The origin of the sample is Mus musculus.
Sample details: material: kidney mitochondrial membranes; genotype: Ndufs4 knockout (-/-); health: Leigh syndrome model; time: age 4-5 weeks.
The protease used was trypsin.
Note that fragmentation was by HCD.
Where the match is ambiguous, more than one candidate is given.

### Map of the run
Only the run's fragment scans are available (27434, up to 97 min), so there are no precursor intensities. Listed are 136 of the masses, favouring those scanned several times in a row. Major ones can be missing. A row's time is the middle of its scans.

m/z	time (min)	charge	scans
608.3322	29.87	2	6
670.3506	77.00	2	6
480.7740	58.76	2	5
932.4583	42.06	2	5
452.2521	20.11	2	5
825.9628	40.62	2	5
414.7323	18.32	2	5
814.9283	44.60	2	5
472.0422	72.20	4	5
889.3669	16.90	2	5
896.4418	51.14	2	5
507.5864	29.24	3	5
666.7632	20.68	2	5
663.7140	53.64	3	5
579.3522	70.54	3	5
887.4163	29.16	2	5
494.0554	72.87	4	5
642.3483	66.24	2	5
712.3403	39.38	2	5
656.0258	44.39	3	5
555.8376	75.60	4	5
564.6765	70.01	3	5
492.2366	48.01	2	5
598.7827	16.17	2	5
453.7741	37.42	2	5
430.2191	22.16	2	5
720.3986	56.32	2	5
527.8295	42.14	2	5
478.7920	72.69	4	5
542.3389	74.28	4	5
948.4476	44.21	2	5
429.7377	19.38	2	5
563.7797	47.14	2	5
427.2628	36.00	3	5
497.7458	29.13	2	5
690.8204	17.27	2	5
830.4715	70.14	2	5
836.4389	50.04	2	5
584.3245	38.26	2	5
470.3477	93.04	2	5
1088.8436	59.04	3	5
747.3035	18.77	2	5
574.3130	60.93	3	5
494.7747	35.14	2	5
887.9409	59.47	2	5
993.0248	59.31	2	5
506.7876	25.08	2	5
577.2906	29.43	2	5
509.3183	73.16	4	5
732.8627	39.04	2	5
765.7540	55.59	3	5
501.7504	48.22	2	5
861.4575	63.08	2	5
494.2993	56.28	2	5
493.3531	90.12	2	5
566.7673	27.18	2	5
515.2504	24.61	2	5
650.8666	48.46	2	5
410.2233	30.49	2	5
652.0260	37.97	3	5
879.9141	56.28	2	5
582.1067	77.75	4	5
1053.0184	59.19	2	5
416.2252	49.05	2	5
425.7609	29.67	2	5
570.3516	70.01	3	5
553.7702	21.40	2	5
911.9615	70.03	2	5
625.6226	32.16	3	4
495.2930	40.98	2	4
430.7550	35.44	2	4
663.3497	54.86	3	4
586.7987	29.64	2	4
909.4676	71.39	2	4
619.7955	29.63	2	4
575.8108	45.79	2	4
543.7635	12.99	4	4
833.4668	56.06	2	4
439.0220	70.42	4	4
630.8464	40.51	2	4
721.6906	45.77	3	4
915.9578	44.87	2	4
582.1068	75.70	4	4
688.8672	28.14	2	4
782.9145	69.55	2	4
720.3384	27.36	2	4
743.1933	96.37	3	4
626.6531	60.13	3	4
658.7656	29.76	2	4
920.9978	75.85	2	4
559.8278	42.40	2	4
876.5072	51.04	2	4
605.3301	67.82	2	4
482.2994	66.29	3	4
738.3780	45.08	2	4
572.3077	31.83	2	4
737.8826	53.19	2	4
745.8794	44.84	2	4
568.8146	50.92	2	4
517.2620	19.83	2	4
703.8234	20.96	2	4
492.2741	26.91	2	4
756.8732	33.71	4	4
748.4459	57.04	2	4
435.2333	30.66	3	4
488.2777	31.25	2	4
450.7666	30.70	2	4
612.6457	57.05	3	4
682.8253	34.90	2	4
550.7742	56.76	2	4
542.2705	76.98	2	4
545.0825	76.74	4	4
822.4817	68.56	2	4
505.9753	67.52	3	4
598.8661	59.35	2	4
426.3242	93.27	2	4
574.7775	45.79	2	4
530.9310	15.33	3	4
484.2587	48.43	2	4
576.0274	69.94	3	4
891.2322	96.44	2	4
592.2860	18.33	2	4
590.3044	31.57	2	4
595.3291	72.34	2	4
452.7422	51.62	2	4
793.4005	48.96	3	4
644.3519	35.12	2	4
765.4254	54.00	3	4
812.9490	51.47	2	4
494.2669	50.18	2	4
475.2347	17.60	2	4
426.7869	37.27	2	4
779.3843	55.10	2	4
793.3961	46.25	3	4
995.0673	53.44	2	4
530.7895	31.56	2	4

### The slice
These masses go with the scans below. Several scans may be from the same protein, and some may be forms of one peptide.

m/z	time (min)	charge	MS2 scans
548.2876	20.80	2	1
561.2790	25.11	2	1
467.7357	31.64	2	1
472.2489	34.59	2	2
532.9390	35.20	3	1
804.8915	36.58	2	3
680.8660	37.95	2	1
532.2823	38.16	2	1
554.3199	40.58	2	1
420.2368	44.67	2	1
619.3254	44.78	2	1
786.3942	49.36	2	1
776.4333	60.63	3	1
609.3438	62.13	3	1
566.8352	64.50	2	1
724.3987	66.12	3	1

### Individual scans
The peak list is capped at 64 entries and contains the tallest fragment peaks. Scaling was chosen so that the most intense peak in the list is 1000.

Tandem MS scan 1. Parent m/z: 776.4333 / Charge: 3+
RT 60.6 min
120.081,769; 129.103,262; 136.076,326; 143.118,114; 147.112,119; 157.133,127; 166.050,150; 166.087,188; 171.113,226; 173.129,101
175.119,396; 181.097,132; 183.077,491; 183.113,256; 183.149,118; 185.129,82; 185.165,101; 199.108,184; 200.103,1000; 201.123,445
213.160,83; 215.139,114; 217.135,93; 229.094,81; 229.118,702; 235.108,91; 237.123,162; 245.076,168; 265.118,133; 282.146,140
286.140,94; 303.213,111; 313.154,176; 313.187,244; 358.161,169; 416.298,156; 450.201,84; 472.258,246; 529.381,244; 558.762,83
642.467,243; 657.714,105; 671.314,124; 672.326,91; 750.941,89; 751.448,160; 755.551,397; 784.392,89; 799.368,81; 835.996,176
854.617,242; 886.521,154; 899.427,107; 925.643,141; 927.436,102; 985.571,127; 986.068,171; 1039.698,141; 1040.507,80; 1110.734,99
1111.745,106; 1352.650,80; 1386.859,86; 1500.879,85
Marked peaks: 175.119: y1, 201.123: a2, 229.118: b2, 286.140: internal GLD, 303.213: y2, 358.161: b3, 416.298: y3, 529.381: y4, 642.467: y5, 750.941: y14++, 751.448: y14++ 13C, 755.551: y6, 835.996: y16++, 854.617: y7, 886.521: y17++, 985.571: y19++, 986.068: y19++ 13C, 1039.698: y9, 1110.734: y10, 1111.745: y10 13C, 1500.879: y14
Sequence: LDEPTTGLDSSTANAVLLLLKR - 0.99
Source protein: Broad substrate specificity ATP-binding cassette transporter ABCG2 (Abcg2, Q7TMS5)

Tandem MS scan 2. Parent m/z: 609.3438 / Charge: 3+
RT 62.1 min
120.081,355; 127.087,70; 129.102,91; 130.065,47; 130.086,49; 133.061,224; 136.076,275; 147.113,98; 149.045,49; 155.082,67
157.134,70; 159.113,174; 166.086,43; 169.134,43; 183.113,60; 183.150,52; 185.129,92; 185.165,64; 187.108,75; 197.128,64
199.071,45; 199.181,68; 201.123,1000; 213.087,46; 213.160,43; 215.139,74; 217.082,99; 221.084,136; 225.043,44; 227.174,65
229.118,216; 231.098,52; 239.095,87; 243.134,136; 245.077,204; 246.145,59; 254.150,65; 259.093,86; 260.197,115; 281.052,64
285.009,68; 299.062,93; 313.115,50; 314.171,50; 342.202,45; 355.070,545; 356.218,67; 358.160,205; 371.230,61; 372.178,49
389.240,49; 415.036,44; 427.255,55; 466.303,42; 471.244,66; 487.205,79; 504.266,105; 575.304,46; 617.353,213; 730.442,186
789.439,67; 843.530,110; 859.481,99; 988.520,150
Marked peaks: 127.087: a2, 129.102: y1-H2O, 130.086: y1-NH3, 147.113: y1, 155.082: b2, 254.150: b3, 260.197: y2, 466.303: b5, 575.304: y5, 789.439: y7
Sequence: GPVLVVLETETLDEAIK - 0.90
Source protein: Methylmalonate-semialdehyde/malonate-semialdehyde dehydrogenase [acylating], mitochondrial (Aldh6a1, Q9EQ20)

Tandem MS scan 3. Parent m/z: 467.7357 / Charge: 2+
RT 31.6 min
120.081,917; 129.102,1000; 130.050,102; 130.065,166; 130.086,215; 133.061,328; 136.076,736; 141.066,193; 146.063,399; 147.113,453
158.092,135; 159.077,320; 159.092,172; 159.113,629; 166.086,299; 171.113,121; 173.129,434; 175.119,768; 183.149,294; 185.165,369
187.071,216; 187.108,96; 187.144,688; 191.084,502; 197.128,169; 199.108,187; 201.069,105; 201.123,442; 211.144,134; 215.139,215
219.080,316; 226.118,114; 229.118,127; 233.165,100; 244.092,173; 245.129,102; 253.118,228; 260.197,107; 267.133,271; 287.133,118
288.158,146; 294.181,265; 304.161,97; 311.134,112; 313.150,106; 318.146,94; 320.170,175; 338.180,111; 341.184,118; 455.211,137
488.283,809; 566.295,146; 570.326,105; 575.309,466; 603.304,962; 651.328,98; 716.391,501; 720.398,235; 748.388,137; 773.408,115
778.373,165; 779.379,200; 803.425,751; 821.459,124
Marked peaks: 158.092: y1-NH3, 175.119: y1, 191.084: a2, 201.069: b2-H2O, 219.080: b2, 287.133: y2-NH3, 304.161: y2, 488.283: y4, 603.304: y5, 716.391: y6, 803.425: y7
Sequence: MSLDAIER - 0.99
Source protein: Carnitine O-palmitoyltransferase 1, muscle isoform (Cpt1b, Q924X2)

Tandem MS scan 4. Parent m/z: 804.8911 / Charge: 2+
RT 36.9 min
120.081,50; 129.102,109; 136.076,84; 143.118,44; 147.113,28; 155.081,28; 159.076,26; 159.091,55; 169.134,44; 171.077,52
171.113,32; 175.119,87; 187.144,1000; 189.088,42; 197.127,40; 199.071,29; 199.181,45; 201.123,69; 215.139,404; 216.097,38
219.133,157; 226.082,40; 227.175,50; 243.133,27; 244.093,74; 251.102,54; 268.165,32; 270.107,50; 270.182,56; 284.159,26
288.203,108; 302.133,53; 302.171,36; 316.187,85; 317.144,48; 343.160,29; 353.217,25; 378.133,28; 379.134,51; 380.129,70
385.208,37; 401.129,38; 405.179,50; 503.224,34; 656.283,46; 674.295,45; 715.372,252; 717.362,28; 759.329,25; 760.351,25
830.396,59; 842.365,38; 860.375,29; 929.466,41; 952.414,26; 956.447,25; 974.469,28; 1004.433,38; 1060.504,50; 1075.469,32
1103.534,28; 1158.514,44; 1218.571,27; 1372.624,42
Marked peaks: 159.091: W immonium, 171.077: internal TS-H2O, 187.144: a2, 189.088: internal TS, 197.127: b2-H2O, 201.123: y2-H2O, 215.139: b2, 216.097: internal SQ, 219.133: y2, 302.171: y3-H2O, 316.187: b3, 317.144: internal TSQ, 385.208: b4-H2O, 503.224: internal TSQW, 717.362: b6, 1060.504: y9-H2O, 1103.534: b9, 1218.571: b10, 1372.624: b12-H2O
Sequence: TITSQWKEEDATLS - 0.80; alternatively something else - 0.20
Source protein: Methylmalonate-semialdehyde/malonate-semialdehyde dehydrogenase [acylating], mitochondrial (Aldh6a1, Q9EQ20), if the peptide is right

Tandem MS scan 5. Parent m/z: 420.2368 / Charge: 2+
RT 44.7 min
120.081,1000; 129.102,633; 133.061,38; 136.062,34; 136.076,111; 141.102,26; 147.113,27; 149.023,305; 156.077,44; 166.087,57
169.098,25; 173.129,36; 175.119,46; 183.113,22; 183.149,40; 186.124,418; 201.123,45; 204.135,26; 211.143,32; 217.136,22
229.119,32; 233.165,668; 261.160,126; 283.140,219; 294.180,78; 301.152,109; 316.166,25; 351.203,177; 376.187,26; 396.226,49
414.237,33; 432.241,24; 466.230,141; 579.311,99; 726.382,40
Marked peaks: 120.081: F immonium, 166.087: y1, 186.124: internal GK, 201.123: internal ID-CO, 229.119: internal ID, 233.165: a2, 261.160: b2, 294.180: y2, 301.152: internal DGK, 351.203: y3, 376.187: internal FID, 414.237: internal IDGK, 466.230: y4, 579.311: y5, 726.382: y6
Sequence: LFIDGKF - 0.99
Source protein: Methylmalonate-semialdehyde/malonate-semialdehyde dehydrogenase [acylating], mitochondrial (Aldh6a1, Q9EQ20)

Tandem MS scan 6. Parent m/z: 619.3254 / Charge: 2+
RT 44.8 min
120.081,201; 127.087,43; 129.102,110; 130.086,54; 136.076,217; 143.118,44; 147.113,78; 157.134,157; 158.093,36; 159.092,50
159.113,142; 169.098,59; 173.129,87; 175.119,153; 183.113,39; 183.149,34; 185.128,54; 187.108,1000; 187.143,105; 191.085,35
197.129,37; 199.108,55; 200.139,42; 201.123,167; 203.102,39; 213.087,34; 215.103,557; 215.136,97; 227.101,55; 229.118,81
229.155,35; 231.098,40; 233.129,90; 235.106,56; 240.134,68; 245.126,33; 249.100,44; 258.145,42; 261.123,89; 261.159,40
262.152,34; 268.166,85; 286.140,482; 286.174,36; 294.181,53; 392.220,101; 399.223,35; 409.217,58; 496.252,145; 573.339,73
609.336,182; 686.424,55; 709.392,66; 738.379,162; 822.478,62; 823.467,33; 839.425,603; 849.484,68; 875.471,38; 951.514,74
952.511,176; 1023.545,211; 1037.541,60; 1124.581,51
Marked peaks: 120.081: F immonium, 157.134: internal AI-CO, 158.093: y1-NH3, 173.129: internal LS-CO, 175.119: y1, 183.113: internal LS-H2O, 185.128: internal AI, 187.108: a2, 201.123: internal LS, 203.102: internal TE-CO, 213.087: internal TE-H2O, 215.103: b2, 231.098: internal TE, 235.106: internal SF, 245.126: y2-NH3, 258.145: a3, 262.152: y2, 268.166: internal AIT-H2O, 286.140: b3, 286.174: internal AIT, 399.223: b4, 409.217: y3, 496.252: y4, 609.336: y5, 738.379: y6, 839.425: y7, 952.511: y8, 1023.545: y9
Sequence: DVAITELSFSR - 0.99
Source protein: Prohibitin-2 (Phb2, O35129)

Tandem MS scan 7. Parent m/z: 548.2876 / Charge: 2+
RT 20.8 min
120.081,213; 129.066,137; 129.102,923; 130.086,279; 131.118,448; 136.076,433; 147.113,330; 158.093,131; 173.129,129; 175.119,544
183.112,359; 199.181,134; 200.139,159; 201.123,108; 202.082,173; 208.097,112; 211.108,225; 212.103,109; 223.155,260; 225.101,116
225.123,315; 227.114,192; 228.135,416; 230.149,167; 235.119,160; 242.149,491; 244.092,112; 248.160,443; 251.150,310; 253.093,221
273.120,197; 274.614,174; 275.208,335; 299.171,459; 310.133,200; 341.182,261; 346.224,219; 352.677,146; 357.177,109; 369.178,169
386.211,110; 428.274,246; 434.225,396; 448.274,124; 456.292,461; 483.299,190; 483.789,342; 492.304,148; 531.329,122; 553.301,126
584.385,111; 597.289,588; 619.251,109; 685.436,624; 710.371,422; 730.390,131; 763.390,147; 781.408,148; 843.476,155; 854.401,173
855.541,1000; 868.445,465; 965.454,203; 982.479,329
Marked peaks: 129.102: y1-H2O, 130.086: y1-NH3, 136.076: Y immonium, 147.113: y1, 200.139: a2, 211.108: b2-NH3, 228.135: b2, 230.149: y2-H2O, 248.160: y2, 273.120: internal NSA, 369.178: b4-NH3, 434.225: y4, 597.289: y5, 710.371: y6, 763.390: y7-H2O, 781.408: y7, 868.445: y8, 965.454: y9-NH3, 982.479: y9
Sequence: INSAIYGETK - 0.99
Source protein: Broad substrate specificity ATP-binding cassette transporter ABCG2 (Abcg2, Q7TMS5)

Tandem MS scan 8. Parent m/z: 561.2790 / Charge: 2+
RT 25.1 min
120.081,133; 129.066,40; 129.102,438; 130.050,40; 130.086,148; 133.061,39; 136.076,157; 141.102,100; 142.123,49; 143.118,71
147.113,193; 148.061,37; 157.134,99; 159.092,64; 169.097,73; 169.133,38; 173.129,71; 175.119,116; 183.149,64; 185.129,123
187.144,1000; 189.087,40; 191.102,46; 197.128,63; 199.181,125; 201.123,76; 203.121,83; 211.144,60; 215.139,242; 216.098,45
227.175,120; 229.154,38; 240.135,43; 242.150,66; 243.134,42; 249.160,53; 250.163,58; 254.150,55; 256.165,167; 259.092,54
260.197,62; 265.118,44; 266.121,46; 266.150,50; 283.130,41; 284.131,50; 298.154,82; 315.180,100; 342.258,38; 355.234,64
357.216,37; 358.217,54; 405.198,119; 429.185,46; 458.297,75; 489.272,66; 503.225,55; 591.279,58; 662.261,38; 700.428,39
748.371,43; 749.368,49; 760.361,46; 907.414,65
Marked peaks: 130.050: y1-H2O, 148.061: y1, 159.092: W immonium, 187.144: a2, 197.128: b2-H2O, 215.139: b2, 259.092: y2-H2O, 405.198: y3, 503.225: internal TSQW, 591.279: y4, 907.414: y7
Sequence: TITSQWKEE - 0.50; alternatively something else - 0.50
Source protein: Methylmalonate-semialdehyde/malonate-semialdehyde dehydrogenase [acylating], mitochondrial (Aldh6a1, Q9EQ20), if the peptide is right

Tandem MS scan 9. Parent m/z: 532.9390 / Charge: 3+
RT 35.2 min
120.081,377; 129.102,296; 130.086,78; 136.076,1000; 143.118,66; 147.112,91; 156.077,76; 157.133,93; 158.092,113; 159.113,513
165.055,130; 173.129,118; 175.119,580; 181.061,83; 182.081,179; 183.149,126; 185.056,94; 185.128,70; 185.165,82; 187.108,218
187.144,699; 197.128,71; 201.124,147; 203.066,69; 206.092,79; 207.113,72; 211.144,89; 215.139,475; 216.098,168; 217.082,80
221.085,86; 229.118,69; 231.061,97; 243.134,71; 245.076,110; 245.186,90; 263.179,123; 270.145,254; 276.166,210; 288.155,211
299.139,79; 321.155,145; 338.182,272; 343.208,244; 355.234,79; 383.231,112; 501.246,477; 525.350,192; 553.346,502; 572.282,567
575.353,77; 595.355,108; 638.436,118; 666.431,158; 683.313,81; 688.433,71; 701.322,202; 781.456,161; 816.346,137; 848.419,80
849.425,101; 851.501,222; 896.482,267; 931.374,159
Marked peaks: 136.076: Y immonium, 158.092: y1-NH3, 159.113: a2, 175.119: y1, 183.149: internal PL-CO, 187.108: b2, 201.124: internal LD-CO, 203.066: internal DD-CO, 211.144: internal PL, 217.082: internal DE-CO, 229.118: internal LD, 231.061: internal DD, 245.076: internal DE, 321.155: y2-NH3, 338.182: y2, 343.208: b3, 501.246: y3, 525.350: a5, 553.346: b5, 572.282: y4, 638.436: a6, 666.431: b6, 683.313: y5-H2O, 701.322: y5, 781.456: b7, 816.346: y6, 896.482: b8, 931.374: y7
Sequence: SVRPLLDDEAYYR - 0.99
Source protein: Carnitine O-palmitoyltransferase 1, muscle isoform (Cpt1b, Q924X2)

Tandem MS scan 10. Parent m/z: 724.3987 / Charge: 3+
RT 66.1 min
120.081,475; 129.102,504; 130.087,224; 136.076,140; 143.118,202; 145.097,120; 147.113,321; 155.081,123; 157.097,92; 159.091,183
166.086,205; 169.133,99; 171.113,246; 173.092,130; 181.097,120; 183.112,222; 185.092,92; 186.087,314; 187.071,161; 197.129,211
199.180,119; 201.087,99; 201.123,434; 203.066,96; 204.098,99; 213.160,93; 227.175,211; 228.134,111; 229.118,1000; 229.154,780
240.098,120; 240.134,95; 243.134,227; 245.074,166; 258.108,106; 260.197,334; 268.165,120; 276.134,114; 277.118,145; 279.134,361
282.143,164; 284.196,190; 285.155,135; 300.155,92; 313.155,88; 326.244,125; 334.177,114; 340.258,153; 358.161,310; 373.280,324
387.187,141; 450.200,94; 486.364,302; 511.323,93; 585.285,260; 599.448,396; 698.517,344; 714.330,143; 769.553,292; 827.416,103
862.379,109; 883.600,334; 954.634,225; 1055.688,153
Relative to scan 1, this peptide measures about 156.10 Da lighter. Shared peaks include scan 1's b2 and b3. Shifted by that mass: that scan's y2 to 147.113 (y1 here), y3 to 260.197 (y2 here), y4 to 373.280 (y3 here), y5 to 486.364 (y4 here), y6 to 599.448 (y5 here).
Marked peaks: 129.102: y1-H2O, 130.087: y1-NH3, 147.113: y1, 201.123: a2, 229.118: b2, 260.197: y2, 282.143: internal PTT-H2O, 284.196: internal AVL, 285.155: internal NAV, 300.155: internal PTT, 326.244: internal VLL, 340.258: internal LLL, 358.161: b3, 373.280: y3, 387.187: internal TGLD, 486.364: y4, 585.285: internal PTTGLD, 599.448: y5, 698.517: y6, 714.330: b7, 769.553: y7, 827.416: b8, 883.600: y8, 954.634: y9, 1055.688: y10
Sequence: LDEPTTGLDSSTANAVLLLLK - 0.99
Source protein: Broad substrate specificity ATP-binding cassette transporter ABCG2 (Abcg2, Q7TMS5)

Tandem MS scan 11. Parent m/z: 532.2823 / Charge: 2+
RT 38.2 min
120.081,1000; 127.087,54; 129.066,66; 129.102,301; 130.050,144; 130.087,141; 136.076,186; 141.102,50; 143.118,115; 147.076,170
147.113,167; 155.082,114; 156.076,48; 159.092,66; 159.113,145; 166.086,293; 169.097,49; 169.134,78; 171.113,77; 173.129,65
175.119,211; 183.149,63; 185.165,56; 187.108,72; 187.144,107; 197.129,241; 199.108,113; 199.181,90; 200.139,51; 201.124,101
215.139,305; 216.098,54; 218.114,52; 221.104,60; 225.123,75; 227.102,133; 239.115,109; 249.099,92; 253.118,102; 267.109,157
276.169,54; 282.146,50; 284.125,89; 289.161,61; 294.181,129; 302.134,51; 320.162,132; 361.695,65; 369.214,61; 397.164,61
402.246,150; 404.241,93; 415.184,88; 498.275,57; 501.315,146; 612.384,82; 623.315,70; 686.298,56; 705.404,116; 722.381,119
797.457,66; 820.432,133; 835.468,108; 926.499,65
Marked peaks: 120.081: F immonium, 129.102: y1-H2O, 130.087: y1-NH3, 147.113: y1, 239.115: a2, 249.099: b2-H2O, 267.109: b2, 276.169: y2-H2O, 294.181: y2, 498.275: y4, 623.315: b6, 797.457: y7, 926.499: y8
Sequence: HESVLGFFK - 0.99
Source protein: Solute carrier family 25 member 45 (Slc25a45, Q8CFJ7)

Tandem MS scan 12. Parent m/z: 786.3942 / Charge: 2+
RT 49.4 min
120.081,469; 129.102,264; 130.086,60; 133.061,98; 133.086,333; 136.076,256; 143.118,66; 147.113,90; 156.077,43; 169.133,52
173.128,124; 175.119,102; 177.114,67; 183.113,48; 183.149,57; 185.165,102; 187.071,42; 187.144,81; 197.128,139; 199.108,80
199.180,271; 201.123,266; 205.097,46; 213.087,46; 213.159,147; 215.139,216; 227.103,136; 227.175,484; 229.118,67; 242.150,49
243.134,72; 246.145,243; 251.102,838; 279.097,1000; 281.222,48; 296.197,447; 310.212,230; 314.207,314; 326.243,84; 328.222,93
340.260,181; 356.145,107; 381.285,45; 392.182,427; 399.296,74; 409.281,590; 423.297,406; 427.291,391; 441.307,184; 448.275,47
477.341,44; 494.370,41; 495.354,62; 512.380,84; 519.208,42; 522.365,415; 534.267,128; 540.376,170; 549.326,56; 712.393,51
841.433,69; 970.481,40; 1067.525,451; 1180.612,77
Marked peaks: 129.102: y1-H2O, 130.086: y1-NH3, 136.076: Y immonium, 147.113: y1, 251.102: a2, 279.097: b2, 356.145: internal PEE, 392.182: b3, 448.275: y4, 519.208: internal PEEY, 534.267: y9++, 549.326: y5, 712.393: y6, 841.433: y7, 970.481: y8, 1067.525: y9, 1180.612: y10
Sequence: DYLLPEEYTSTLK - 0.99
Source protein: AarF domain-containing protein kinase 1 (Adck1, Q9D0L4)

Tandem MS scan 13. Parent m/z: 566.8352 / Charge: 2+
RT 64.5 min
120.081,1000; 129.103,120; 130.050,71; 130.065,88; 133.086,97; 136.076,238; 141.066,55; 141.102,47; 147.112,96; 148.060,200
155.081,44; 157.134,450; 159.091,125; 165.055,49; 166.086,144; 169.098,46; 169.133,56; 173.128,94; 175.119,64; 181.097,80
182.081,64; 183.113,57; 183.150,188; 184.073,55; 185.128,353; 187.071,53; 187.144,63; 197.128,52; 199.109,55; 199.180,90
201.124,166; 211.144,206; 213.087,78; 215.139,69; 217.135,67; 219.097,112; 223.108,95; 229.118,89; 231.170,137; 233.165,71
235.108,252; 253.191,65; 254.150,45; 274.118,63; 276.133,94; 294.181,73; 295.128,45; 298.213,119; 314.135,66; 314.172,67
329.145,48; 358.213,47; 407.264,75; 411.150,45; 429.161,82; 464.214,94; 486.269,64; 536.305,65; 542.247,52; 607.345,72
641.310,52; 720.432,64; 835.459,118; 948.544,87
Marked peaks: 120.081: F immonium, 129.103: y1-H2O, 147.112: y1, 157.134: a2, 185.128: b2, 294.181: y2, 298.213: b3, 314.172: internal IAE, 407.264: y3, 536.305: y4, 607.345: y5, 720.432: y6, 835.459: y7, 948.544: y8
Sequence: ALLDIAELFK - 0.99
Source protein: Carnitine O-palmitoyltransferase 1, muscle isoform (Cpt1b, Q924X2)

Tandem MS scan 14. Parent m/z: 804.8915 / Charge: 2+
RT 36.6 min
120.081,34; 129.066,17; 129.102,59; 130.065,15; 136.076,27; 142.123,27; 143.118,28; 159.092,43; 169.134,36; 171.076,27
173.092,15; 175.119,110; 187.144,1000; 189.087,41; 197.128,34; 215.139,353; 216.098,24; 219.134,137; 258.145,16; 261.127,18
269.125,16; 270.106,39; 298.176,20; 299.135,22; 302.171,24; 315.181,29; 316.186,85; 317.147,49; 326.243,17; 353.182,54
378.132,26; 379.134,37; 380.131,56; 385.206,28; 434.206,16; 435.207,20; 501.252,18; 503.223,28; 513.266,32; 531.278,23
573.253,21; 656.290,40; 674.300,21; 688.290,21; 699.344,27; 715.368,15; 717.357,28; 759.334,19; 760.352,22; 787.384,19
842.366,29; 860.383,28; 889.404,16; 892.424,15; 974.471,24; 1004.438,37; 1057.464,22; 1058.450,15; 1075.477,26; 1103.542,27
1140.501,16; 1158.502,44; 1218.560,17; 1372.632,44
Marked peaks: 159.092: W immonium, 171.076: internal TS-H2O, 173.092: internal AT, 187.144: a2, 189.087: internal TS, 197.128: b2-H2O, 215.139: b2, 216.098: internal SQ, 219.134: y2, 258.145: internal KE, 298.176: b3-H2O, 299.135: internal TSQ-H2O, 302.171: y3-H2O, 315.181: internal WK, 316.186: b3, 317.147: internal TSQ, 385.206: b4-H2O, 503.223: internal TSQW, 513.266: b5-H2O, 531.278: b5, 699.344: b6-H2O, 717.357: b6, 892.424: y8, 1103.542: b9, 1218.560: b10, 1372.632: b12-H2O
Sequence: TITSQWKEEDATLS - 0.99
Source protein: Methylmalonate-semialdehyde/malonate-semialdehyde dehydrogenase [acylating], mitochondrial (Aldh6a1, Q9EQ20)

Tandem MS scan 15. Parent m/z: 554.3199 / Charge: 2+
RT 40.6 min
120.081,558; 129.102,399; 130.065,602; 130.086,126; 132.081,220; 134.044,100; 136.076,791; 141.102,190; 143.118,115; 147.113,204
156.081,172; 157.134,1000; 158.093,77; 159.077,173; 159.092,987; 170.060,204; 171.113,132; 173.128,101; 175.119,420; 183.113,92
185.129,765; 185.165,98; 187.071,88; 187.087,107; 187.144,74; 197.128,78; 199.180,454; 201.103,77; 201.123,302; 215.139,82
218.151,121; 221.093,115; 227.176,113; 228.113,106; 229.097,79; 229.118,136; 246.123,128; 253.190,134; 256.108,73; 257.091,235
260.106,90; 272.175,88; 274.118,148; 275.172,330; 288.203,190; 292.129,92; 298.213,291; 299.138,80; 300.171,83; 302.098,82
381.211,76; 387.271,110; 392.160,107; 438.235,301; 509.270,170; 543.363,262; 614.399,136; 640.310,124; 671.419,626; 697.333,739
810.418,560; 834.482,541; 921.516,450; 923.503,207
Marked peaks: 129.102: y1-H2O, 130.086: y1-NH3, 136.076: Y immonium, 147.113: y1, 157.134: a2, 185.129: b2, 201.123: y2-NH3, 218.151: y2, 260.106: internal GMA, 275.172: y3, 292.129: internal AYG, 298.213: b3, 438.235: y4, 509.270: y5, 640.310: y6, 697.333: y7, 810.418: y8, 923.503: y9
Sequence: ALIIGMAYGAK - 0.90
Source protein: ATP synthase F(0) complex subunit e, mitochondrial (Atp5me, Q06185)

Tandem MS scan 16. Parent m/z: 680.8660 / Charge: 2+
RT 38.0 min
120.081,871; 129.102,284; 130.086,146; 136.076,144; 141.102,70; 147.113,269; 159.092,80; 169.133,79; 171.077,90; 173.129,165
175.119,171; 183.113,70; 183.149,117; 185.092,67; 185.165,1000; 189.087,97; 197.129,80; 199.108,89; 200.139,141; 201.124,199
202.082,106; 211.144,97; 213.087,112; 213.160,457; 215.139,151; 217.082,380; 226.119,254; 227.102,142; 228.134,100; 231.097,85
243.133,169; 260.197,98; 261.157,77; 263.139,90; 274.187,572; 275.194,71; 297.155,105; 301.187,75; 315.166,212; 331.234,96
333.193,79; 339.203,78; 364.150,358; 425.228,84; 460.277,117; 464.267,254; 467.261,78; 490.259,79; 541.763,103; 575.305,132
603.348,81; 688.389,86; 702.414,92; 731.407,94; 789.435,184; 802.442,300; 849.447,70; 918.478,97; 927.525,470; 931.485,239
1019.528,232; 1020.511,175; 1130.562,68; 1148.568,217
Compared with scan 2, this peptide measures about 465.29 Da lighter. The peaks in common include scan 2's y1, y2, y5 and y7.
Marked peaks: 129.102: y1-H2O, 130.086: y1-NH3, 147.113: y1, 185.165: a2, 213.160: b2, 260.197: y2, 331.234: y3, 460.277: y4, 575.305: y5, 688.389: y6, 789.435: y7, 918.478: y8, 1019.528: y9, 1130.562: y10-H2O, 1148.568: y10
Sequence: VLETETLDEAIK - 0.99
Source protein: Methylmalonate-semialdehyde/malonate-semialdehyde dehydrogenase [acylating], mitochondrial (Aldh6a1, Q9EQ20)

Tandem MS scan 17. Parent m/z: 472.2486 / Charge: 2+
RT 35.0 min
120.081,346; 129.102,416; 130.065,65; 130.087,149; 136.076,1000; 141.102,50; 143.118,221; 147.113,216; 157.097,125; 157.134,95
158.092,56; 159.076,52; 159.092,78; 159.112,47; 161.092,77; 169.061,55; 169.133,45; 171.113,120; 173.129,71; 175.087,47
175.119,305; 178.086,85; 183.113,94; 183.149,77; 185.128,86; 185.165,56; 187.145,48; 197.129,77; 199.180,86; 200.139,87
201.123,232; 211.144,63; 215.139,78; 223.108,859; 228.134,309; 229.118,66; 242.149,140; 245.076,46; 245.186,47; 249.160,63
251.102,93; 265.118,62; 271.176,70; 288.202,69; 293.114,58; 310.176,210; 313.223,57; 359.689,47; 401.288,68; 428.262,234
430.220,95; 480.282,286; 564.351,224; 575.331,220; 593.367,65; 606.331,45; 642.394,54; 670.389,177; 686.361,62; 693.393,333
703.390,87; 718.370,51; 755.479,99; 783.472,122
Marked peaks: 136.076: Y immonium, 158.092: y1-NH3, 175.119: y1, 223.108: a2, 251.102: b2, 271.176: y2-NH3, 288.202: y2, 401.288: y3, 564.351: y4, 693.393: y5
Sequence: SYEYLLR - 0.99
Source protein: Solute carrier family 25 member 45 (Slc25a45, Q8CFJ7)

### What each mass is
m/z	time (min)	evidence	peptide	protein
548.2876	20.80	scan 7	INSAIYGETK	Abcg2
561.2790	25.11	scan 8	TITSQWKEE (uncertain)	Aldh6a1, if the peptide is right
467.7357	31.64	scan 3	MSLDAIER	Cpt1b
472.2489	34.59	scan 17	SYEYLLR	Slc25a45
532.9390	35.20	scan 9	SVRPLLDDEAYYR	Cpt1b
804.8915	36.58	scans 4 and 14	TITSQWKEEDATLS	Aldh6a1
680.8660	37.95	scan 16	VLETETLDEAIK	Aldh6a1
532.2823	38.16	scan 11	HESVLGFFK	Slc25a45
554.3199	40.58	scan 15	ALIIGMAYGAK	Atp5me
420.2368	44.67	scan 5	LFIDGKF	Aldh6a1
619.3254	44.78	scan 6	DVAITELSFSR	Phb2
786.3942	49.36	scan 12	DYLLPEEYTSTLK	Adck1
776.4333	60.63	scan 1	LDEPTTGLDSSTANAVLLLLKR	Abcg2
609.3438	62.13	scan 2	GPVLVVLETETLDEAIK	Aldh6a1
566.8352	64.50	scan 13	ALLDIAELFK	Cpt1b
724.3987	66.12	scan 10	LDEPTTGLDSSTANAVLLLLK	Abcg2

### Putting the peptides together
- Scans 1, 7 and 10: 3 peptides of Broad substrate specificity ATP-binding cassette transporter ABCG2 (Abcg2, Q7TMS5). These scans cover residues 208-229 and 337-346 of its 657 residues.
- Scans 2, 5, 14 and 16: 4 peptides of Methylmalonate-semialdehyde/malonate-semialdehyde dehydrogenase [acylating], mitochondrial (Aldh6a1, Q9EQ20). These scans cover residues 42-48, 420-436 and 511-524 of its 535 residues. Scans 4 and 8 may belong here too.
- Scans 3, 9 and 13: 3 peptides of Carnitine O-palmitoyltransferase 1, muscle isoform (Cpt1b, Q924X2). These scans cover residues 191-203, 407-414 and 757-766 of its 772 residues.
- Scans 11 and 17: 2 peptides of Solute carrier family 25 member 45 (Slc25a45, Q8CFJ7). These scans cover residues 49-57 and 279-285 of its 288 residues.